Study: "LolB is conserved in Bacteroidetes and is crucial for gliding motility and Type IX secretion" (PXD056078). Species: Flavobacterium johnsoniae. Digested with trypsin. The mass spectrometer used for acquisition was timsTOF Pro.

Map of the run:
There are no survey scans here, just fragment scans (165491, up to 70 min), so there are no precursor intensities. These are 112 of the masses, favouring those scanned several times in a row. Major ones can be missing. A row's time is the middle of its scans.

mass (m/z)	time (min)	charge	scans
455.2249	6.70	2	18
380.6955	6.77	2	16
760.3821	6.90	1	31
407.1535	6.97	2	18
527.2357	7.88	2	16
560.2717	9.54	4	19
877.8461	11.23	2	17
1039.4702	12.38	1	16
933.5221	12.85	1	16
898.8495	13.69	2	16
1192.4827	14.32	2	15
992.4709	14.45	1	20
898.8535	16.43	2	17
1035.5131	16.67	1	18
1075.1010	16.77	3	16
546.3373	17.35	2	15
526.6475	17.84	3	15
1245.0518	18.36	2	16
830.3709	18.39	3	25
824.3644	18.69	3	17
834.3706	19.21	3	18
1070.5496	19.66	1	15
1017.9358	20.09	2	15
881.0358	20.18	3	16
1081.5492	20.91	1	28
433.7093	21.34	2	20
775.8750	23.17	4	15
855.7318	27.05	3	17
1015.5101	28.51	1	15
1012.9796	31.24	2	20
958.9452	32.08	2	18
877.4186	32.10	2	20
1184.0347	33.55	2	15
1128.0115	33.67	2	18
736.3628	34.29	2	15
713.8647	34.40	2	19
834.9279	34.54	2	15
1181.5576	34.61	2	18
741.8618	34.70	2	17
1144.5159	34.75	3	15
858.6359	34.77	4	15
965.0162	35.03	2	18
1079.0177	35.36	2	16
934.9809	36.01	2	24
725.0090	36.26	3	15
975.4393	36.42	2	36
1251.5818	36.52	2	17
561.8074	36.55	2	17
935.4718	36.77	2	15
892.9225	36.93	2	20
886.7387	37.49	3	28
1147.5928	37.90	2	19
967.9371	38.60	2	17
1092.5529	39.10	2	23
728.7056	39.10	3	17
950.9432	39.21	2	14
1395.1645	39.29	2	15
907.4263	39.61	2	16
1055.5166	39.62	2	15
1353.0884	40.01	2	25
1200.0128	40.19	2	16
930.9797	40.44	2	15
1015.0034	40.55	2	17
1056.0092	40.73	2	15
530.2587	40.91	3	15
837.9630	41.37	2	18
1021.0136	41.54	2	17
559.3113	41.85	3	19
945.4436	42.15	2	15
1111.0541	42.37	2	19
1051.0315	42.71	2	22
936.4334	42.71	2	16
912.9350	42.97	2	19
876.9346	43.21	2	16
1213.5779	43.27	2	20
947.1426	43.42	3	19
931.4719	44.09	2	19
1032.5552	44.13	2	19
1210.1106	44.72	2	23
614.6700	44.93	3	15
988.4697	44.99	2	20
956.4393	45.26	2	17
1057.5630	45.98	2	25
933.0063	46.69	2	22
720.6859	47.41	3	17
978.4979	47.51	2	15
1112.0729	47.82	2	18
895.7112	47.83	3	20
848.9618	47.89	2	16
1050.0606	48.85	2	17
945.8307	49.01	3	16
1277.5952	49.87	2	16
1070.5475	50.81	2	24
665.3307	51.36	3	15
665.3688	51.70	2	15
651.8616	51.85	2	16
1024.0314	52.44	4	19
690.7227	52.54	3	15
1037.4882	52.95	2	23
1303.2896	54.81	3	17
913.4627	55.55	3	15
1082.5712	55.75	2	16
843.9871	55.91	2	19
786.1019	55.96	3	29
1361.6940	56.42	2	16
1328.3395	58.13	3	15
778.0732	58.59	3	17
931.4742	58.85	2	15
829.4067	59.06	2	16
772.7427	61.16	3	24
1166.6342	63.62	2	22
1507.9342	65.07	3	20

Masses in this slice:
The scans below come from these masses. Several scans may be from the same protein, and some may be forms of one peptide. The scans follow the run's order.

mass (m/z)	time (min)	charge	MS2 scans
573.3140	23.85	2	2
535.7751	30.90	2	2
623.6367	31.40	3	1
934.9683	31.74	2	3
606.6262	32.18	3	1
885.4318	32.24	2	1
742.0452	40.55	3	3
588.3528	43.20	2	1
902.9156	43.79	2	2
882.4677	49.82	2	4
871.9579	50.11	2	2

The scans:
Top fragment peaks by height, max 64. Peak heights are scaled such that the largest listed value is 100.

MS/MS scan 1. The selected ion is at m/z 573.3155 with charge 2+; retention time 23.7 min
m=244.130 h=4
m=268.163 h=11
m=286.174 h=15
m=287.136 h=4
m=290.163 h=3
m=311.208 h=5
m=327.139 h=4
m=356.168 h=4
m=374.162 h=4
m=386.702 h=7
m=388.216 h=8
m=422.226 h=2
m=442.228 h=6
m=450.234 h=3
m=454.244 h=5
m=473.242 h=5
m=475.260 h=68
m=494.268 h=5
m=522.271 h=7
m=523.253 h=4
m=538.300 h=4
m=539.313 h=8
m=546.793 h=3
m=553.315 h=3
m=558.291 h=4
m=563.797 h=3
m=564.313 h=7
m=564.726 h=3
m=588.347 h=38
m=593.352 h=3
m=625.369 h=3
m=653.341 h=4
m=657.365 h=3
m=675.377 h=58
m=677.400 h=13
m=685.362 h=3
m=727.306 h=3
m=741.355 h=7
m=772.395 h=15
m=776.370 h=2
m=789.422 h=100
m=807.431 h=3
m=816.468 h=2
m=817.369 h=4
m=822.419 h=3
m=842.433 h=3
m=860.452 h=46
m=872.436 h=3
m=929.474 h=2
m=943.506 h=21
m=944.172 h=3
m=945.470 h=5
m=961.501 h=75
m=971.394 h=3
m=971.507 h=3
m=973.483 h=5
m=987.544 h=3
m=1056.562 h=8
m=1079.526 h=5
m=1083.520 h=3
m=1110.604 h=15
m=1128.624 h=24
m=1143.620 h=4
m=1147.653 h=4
Fragment assignments:
mz,ion
475.26,y4
588.35,y5
675.38,y6
789.42,y7
860.45,y8
961.50,y9
286.17,b3
558.29,b6
971.51,b10
657.37,y6-H2O
772.40,y7-NH3
386.70,y7-NH3²⁺
842.43,y8-H2O
422.23,y8-NH3²⁺
943.51,y9-H2O
1056.56,y10-H2O
268.16,b3-H2O
564.31,parent-H2O²⁺
287.14,internal TAN
374.16,internal TANS
Peptide: ALTANSISVNR (prob. 0.99)
Source protein: Tyrosine--tRNA ligase (tyrS, A5FMI1)

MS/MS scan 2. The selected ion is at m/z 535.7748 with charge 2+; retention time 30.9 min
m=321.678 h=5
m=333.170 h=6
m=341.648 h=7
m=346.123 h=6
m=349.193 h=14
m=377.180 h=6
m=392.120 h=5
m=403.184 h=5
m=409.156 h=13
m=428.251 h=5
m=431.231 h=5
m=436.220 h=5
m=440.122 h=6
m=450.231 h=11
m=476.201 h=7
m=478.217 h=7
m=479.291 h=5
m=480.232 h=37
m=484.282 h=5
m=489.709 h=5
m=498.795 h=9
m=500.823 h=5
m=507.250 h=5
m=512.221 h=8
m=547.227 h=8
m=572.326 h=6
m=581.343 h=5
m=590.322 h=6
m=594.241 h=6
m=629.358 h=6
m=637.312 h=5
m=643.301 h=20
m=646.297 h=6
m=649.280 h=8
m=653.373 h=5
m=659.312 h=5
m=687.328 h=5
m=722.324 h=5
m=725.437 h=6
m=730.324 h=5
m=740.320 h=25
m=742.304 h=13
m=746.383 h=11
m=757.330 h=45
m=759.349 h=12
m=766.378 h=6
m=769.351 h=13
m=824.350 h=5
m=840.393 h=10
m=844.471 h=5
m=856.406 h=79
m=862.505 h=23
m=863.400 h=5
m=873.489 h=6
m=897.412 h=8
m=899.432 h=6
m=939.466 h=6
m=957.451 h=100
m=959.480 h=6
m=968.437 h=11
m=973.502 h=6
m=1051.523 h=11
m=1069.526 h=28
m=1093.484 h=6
Fragment assignments:
mz,ion
349.19,y3
480.23,y4
643.30,y5
757.33,y6
856.41,y7
957.45,y8
428.25,b4
740.32,y6-NH3
377.18,internal VNY
409.16,internal NYM
Peptide: ITVNYMMAK (prob. 0.99)
Source protein: Tyrosine--tRNA ligase (tyrS, A5FMI1)

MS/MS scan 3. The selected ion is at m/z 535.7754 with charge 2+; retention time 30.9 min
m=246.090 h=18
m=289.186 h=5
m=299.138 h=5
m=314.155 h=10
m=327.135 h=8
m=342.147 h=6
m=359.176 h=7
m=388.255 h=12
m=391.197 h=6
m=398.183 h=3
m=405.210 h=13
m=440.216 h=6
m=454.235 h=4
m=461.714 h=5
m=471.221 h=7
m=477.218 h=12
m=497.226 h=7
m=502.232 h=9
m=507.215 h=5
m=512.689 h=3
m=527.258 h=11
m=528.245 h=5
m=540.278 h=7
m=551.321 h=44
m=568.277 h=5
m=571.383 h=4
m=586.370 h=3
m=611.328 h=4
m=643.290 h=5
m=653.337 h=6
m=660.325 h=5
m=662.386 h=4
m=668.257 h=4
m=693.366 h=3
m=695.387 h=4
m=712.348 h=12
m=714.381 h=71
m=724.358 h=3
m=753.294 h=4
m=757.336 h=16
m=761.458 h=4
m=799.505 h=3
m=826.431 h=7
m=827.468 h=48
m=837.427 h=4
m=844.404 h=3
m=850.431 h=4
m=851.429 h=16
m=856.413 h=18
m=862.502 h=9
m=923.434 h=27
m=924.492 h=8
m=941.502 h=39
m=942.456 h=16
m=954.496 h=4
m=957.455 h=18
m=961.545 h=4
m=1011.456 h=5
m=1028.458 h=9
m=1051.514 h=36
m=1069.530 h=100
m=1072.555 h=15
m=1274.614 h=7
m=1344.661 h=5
The same precursor as scan 2 and at about the same time. The peaks in common include that scan's y5, y6, y7 and y8.
Fragment assignments:
mz,ion
643.29,y5
757.34,y6
856.41,y7
957.46,y8
527.26,parent-NH3²⁺
Peptide: ITVNYMMAK (prob. 0.90)
Source protein: Tyrosine--tRNA ligase (tyrS, A5FMI1)

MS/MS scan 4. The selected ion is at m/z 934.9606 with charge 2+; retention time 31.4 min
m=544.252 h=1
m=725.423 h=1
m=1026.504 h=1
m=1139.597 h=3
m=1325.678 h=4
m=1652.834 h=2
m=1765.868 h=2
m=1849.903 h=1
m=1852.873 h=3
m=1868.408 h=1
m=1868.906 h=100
Fragment assignments:
mz,ion
725.42,y6
1026.50,y9
1139.60,y10
1325.68,y11
1652.83,y15
1868.91,parent
Peptide: SEGGNVWLDADKTSVYK (prob. 0.90)
Source protein: Tyrosine--tRNA ligase (tyrS, A5FMI1)

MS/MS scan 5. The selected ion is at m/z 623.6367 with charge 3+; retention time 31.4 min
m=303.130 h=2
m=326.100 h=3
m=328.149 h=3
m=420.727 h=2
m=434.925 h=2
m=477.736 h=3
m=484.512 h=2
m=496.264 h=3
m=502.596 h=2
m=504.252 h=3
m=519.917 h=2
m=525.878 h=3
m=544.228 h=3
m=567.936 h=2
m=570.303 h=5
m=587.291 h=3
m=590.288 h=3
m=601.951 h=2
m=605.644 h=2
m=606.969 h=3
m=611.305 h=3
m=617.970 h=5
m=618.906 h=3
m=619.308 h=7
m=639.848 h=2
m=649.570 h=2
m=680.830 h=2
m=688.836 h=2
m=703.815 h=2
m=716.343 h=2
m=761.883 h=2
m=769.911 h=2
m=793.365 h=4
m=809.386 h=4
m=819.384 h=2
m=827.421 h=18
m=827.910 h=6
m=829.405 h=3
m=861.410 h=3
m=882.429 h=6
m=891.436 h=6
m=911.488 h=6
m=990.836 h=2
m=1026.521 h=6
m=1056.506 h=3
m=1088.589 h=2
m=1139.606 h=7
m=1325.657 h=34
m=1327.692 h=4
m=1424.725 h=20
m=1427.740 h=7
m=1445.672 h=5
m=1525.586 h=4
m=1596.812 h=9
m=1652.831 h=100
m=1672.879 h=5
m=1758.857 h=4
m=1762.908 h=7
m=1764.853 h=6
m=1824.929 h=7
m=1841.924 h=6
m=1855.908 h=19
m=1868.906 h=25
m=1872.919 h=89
The same neutral mass as scan 4, in a different charge state and at about the same time. The peaks in common include that scan's y9, y10, y11 and y15.
Fragment assignments:
mz,ion
420.73,y7²⁺
911.49,y8
1026.52,y9
1139.61,y10
570.30,y10²⁺
1325.66,y11
1424.73,y12
769.91,y13²⁺
1652.83,y15
891.44,y16²⁺
544.23,b6
1764.85,y16-NH3
882.43,y16-H2O²⁺
617.97,parent-NH3³⁺
1868.91,parent
Peptide: SEGGNVWLDADKTSVYK (prob. 0.99)
Source protein: Tyrosine--tRNA ligase (tyrS, A5FMI1)

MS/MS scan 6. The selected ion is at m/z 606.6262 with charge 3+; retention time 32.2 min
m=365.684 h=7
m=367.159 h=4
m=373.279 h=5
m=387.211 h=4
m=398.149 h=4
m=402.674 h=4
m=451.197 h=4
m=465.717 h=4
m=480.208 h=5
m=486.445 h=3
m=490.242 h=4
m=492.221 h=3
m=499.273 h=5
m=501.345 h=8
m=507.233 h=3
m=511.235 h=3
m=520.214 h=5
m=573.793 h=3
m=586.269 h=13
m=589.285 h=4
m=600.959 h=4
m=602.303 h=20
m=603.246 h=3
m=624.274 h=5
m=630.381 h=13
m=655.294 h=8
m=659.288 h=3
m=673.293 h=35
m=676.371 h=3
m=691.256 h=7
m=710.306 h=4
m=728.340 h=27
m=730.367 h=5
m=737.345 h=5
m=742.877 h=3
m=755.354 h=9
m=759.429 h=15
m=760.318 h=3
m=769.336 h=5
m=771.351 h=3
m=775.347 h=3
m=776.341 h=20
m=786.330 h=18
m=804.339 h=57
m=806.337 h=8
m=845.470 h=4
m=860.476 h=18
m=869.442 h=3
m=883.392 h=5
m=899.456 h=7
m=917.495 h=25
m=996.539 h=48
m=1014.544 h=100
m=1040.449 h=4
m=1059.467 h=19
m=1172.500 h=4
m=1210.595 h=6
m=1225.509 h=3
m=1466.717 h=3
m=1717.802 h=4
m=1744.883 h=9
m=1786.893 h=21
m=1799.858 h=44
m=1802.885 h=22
Fragment assignments:
mz,ion
373.28,y3
501.35,y4
630.38,y5
759.43,y6
860.48,y7
917.50,y8
1014.54,y9
586.27,b5
673.29,b6
804.34,b7
402.67,b7²⁺
451.20,b8²⁺
1059.47,b10
996.54,y9-H2O
499.27,y9-NH3²⁺
1466.72,y13-H2O
655.29,b6-H2O
786.33,b7-H2O
883.39,b8-H2O
776.34,a7
600.96,parent-NH3³⁺
Peptide: GLYHDSMPGTEEQLLK (prob. 0.99)
Source protein: Tyrosine--tRNA ligase (tyrS, A5FMI1)

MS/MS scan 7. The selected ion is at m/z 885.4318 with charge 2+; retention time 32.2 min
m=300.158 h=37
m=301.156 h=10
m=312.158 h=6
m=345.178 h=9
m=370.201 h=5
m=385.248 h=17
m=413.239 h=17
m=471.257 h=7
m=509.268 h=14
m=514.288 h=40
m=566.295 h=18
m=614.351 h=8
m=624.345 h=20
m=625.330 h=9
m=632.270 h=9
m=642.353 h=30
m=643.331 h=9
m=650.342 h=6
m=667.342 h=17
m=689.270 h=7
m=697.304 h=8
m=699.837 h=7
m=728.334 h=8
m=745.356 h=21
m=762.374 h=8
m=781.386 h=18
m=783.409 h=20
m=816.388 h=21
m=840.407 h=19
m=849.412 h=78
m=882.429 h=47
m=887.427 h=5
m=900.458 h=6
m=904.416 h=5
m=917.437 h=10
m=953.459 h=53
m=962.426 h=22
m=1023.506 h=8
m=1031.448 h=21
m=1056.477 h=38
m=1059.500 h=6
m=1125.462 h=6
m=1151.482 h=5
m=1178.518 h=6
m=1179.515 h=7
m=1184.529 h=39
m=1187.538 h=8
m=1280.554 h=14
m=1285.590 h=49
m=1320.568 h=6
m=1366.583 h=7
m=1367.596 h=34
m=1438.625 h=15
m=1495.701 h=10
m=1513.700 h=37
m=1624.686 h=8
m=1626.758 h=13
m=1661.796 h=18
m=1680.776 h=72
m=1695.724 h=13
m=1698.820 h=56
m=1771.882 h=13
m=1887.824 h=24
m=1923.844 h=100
Fragment assignments: none
Peptide: no confident match

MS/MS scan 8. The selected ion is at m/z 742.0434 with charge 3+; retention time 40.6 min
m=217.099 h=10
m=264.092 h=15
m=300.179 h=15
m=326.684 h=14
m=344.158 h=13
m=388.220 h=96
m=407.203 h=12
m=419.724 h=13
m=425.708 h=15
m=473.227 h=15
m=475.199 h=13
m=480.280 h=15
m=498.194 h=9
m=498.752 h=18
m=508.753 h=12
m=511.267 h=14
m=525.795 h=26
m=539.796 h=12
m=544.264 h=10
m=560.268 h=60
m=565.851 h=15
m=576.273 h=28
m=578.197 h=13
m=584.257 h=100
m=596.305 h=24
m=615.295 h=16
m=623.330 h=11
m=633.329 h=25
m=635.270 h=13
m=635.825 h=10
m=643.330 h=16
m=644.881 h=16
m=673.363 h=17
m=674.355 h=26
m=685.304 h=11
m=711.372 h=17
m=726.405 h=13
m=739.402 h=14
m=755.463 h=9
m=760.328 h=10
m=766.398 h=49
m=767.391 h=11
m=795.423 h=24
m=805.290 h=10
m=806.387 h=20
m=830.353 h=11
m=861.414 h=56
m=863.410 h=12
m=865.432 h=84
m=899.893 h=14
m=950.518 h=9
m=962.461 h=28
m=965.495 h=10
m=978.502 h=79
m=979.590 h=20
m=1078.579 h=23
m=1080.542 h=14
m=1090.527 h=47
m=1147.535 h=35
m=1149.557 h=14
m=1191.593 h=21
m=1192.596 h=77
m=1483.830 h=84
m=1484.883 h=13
Fragment assignments:
mz,ion
388.22,y4
560.27,y6
861.41,y9
962.46,y10
1090.53,y12
1147.54,y13
584.26,b5
865.43,b8
473.23,y10-NH3²⁺
615.30,y14-NH3²⁺
623.33,b13-NH3²⁺
767.39,b16-H2O²⁺
Peptide: NFGHQPIALVGGATGMIGDPSGK (prob. 0.90)
Source protein: Tyrosine--tRNA ligase (tyrS, A5FMI1)

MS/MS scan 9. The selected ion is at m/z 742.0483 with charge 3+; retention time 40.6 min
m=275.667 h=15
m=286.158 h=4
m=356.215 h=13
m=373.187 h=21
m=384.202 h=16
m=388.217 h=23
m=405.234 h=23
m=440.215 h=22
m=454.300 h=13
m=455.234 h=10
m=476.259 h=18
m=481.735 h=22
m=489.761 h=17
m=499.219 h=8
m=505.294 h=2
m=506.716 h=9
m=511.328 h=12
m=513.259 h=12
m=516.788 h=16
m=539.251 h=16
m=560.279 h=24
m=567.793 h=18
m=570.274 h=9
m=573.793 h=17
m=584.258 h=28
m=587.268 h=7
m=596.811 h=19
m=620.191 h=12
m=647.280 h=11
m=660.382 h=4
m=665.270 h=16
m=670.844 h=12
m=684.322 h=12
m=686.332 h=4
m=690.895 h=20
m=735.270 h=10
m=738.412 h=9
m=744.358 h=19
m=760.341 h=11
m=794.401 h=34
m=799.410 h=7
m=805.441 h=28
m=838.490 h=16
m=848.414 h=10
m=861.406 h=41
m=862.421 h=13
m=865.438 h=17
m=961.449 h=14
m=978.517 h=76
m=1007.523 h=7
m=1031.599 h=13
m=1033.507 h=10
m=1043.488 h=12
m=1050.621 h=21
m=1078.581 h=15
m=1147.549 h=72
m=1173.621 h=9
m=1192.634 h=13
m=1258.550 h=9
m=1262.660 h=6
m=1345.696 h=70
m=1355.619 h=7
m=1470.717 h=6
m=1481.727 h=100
Same precursor as scan 8 and at about the same time. Shared peaks include scan 8's b5, b8, y4, y9 and y13.
Fragment assignments:
mz,ion
388.22,y4
861.41,y9
481.74,y10²⁺
1033.51,y11
1147.55,y13
584.26,b5
794.40,b7
865.44,b8
978.52,b9
489.76,b9²⁺
1262.66,b13
848.41,b8-NH3
1173.62,b12-H2O
1345.70,b14-H2O
476.26,internal HQPI
Peptide: NFGHQPIALVGGATGMIGDPSGK (prob. 0.90)
Source protein: Tyrosine--tRNA ligase (tyrS, A5FMI1)

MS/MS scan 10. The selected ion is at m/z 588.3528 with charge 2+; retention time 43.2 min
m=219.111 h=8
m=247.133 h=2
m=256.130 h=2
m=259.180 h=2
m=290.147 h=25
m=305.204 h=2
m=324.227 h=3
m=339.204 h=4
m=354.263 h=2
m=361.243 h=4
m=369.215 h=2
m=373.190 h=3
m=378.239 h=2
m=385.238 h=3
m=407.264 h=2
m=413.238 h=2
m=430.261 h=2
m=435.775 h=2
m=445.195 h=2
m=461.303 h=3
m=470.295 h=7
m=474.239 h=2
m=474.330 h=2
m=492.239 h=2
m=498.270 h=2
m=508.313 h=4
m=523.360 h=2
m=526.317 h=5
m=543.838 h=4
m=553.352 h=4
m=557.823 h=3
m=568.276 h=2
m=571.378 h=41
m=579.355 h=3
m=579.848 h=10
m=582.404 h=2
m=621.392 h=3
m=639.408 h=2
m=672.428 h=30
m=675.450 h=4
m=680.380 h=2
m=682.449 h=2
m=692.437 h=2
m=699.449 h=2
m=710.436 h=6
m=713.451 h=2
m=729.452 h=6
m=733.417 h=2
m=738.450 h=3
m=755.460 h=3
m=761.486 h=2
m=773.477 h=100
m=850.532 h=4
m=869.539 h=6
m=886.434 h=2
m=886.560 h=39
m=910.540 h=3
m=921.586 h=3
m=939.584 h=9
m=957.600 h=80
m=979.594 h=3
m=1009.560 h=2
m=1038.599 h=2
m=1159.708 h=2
Fragment assignments:
mz,ion
361.24,y3
474.33,y4
571.38,y5
672.43,y6
773.48,y7
886.56,y8
957.60,y9
219.11,b2
290.15,b3
755.46,y7-H2O
378.24,y7-H2O²⁺
869.54,y8-NH3
939.58,y9-H2O
470.30,y9-H2O²⁺
543.84,y10-H2O²⁺
910.54,b9-H2O
579.36,parent-H2O²⁺
579.85,parent-NH3²⁺
324.23,internal PLI
413.24,internal LTTP
Peptide: AFALTTPLITK (prob. 0.99)
Source protein: Tyrosine--tRNA ligase (tyrS, A5FMI1)

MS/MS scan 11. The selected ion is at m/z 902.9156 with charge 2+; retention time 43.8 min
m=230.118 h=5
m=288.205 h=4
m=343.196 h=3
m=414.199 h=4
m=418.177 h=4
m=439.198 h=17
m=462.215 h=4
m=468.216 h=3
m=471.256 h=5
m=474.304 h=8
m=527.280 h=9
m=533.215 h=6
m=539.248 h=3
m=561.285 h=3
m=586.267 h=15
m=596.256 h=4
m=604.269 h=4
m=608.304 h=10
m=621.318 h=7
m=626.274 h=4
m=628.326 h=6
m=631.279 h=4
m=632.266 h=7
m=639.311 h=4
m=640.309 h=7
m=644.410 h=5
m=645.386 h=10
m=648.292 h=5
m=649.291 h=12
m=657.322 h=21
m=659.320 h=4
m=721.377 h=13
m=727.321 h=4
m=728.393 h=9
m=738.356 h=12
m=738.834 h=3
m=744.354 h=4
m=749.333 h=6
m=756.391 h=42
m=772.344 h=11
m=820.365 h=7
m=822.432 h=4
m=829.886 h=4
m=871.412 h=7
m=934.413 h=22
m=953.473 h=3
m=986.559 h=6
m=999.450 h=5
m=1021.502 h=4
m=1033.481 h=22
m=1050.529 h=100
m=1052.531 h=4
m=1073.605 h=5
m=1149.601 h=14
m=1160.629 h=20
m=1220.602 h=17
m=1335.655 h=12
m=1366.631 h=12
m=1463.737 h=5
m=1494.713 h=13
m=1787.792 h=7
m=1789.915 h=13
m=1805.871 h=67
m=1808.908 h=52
Fragment assignments:
mz,ion
462.22,y4
648.29,y6
749.33,y7
820.37,y8
934.41,y9
1033.48,y10
1366.63,y12
439.20,b3
586.27,b4
772.34,b5
871.41,b6
738.83,y13-H2O²⁺
744.35,a5
Peptide: FYQFWVNATDADAEK (prob. 0.99)
Source protein: Tyrosine--tRNA ligase (tyrS, A5FMI1)
Apparently also in the isolation window: TQLQDAVPMTLGQEFK/2 at m/z 903.46, with b3 343.20, b4 471.26, y5 608.30, b6 657.32, b7 756.39, y7 822.43, y8 953.47, y9 1050.53, y10 1149.60, y12 1335.66

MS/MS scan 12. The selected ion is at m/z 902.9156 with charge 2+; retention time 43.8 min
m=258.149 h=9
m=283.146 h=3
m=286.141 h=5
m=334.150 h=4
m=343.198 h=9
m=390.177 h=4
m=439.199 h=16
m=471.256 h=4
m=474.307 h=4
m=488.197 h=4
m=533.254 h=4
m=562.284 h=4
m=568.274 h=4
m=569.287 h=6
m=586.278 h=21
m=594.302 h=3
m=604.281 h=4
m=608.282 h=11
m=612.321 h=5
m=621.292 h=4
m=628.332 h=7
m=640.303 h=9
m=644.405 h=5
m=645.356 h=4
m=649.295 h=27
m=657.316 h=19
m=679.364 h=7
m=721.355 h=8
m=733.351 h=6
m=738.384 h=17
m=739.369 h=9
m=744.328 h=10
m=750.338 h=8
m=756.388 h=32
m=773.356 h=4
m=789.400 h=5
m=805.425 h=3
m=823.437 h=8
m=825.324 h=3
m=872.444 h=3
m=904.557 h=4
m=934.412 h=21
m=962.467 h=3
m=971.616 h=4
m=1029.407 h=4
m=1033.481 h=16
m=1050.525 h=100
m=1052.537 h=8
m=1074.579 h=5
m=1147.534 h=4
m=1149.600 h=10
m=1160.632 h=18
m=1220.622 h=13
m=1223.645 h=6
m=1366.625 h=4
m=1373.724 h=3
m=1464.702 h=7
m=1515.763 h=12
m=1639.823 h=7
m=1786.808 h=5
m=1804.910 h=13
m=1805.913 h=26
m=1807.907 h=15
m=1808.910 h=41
The same precursor as scan 11 and at about the same time. Recurring here: that scan's b3, y9, y10 and y12.
Fragment assignments:
mz,ion
533.25,y5
934.41,y9
1033.48,y10
1366.63,y12
439.20,b3
258.15,y2-H2O
283.15,a2
Peptide: FYQFWVNATDADAEK (prob. 0.90)
Source protein: Tyrosine--tRNA ligase (tyrS, A5FMI1)
Apparently also in the isolation window: TQLQDAVPMTLGQEFK/2 at m/z 903.46, with b3 343.20, b4 471.26, b6 657.32, b7 756.39, y9 1050.53, y10 1149.60

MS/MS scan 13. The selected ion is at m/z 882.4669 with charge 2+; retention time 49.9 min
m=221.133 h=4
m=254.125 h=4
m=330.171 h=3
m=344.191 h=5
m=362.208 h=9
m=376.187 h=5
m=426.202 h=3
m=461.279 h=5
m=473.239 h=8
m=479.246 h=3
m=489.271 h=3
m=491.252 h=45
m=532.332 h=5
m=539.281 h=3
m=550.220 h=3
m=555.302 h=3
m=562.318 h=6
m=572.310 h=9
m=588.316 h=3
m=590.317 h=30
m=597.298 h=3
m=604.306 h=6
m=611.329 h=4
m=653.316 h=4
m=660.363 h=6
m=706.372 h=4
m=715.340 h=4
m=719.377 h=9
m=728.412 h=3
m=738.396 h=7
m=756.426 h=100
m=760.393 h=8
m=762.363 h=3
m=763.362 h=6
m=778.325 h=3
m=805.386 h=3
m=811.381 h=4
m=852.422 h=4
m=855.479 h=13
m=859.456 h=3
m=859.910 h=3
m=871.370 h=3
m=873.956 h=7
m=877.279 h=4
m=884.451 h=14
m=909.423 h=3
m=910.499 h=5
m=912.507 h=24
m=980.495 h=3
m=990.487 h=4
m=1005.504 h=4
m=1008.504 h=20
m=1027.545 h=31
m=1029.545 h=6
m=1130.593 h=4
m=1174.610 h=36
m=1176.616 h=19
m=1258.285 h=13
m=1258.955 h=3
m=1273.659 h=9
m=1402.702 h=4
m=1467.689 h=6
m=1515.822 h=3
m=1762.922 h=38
Fragment assignments:
mz,ion
756.43,y7
855.48,y8
912.51,y9
1027.55,y10
1174.61,y11
1273.66,y12
1402.70,y13
1515.82,y14
362.21,b3
491.25,b4
590.32,b5
852.42,b7
909.42,b8
1008.50,b9
344.19,b3-H2O
473.24,b4-H2O
572.31,b5-H2O
719.38,b6-H2O
990.49,b9-H2O
873.96,parent-NH3²⁺
376.19,internal EVF
489.27,internal FLEV
539.28,internal PQAEI
Peptide: TFLEVFDGVPQAEIAK (prob. 0.99)
Source protein: Tyrosine--tRNA ligase (tyrS, A5FMI1)

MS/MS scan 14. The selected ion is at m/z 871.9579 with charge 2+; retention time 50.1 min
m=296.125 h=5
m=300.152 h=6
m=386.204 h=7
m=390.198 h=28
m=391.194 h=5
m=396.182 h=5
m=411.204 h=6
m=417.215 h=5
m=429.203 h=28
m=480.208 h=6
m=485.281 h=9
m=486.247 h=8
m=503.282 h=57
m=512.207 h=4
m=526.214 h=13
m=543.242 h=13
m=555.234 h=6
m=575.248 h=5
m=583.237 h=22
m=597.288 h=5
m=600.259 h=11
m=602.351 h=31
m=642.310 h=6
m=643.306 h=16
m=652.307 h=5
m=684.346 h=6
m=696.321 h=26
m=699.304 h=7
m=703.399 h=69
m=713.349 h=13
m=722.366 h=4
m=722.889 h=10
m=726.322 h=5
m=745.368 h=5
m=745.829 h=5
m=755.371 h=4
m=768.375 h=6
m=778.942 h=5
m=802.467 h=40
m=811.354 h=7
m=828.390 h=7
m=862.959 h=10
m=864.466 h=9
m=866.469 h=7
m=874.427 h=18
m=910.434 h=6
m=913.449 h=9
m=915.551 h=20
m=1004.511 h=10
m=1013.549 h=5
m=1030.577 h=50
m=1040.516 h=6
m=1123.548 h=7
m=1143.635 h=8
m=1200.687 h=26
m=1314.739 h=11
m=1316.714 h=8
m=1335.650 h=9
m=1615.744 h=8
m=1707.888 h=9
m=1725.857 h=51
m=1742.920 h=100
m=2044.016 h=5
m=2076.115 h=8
Fragment assignments:
mz,ion
390.20,y3
503.28,y4
602.35,y5
703.40,y6
802.47,y7
915.55,y8
1030.58,y9
1200.69,y11
1314.74,y12
778.94,y14²⁺
300.15,b3
429.20,b4
543.24,b5
600.26,b6
713.35,b7
1040.52,b10
1013.55,y9-NH3
526.21,b5-NH3
583.24,b6-NH3
696.32,b7-NH3
811.35,b8-NH3
1123.55,b11-H2O
862.96,parent-H2O²⁺
1742.92,parent
Peptide: ADLENGLDIVTVLNEK (prob. 0.99)
Source protein: Tyrosine--tRNA ligase (tyrS, A5FMI1)

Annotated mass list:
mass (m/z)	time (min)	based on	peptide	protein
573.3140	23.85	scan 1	ALTANSISVNR	tyrS
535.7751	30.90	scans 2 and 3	ITVNYMMAK	tyrS
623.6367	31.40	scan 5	SEGGNVWLDADKTSVYK	tyrS
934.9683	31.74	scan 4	SEGGNVWLDADKTSVYK	tyrS
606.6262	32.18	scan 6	GLYHDSMPGTEEQLLK	tyrS
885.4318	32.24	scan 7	unknown	-
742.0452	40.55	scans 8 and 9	NFGHQPIALVGGATGMIGDPSGK	tyrS
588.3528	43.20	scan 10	AFALTTPLITK	tyrS
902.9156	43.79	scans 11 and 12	FYQFWVNATDADAEK	tyrS
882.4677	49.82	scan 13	TFLEVFDGVPQAEIAK	tyrS
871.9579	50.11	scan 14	ADLENGLDIVTVLNEK	tyrS

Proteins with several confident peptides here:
- Scans 1, 2, 3, 4, 5, 6, 8, 9, 10, 11, 12, 13 and 14: 9 peptides of Tyrosine--tRNA ligase (tyrS, A5FMI1). These scans cover residues 12-27, 59-81, 143-151, 219-229, 238-269, 342-373 and 386-396 of its 431 residues.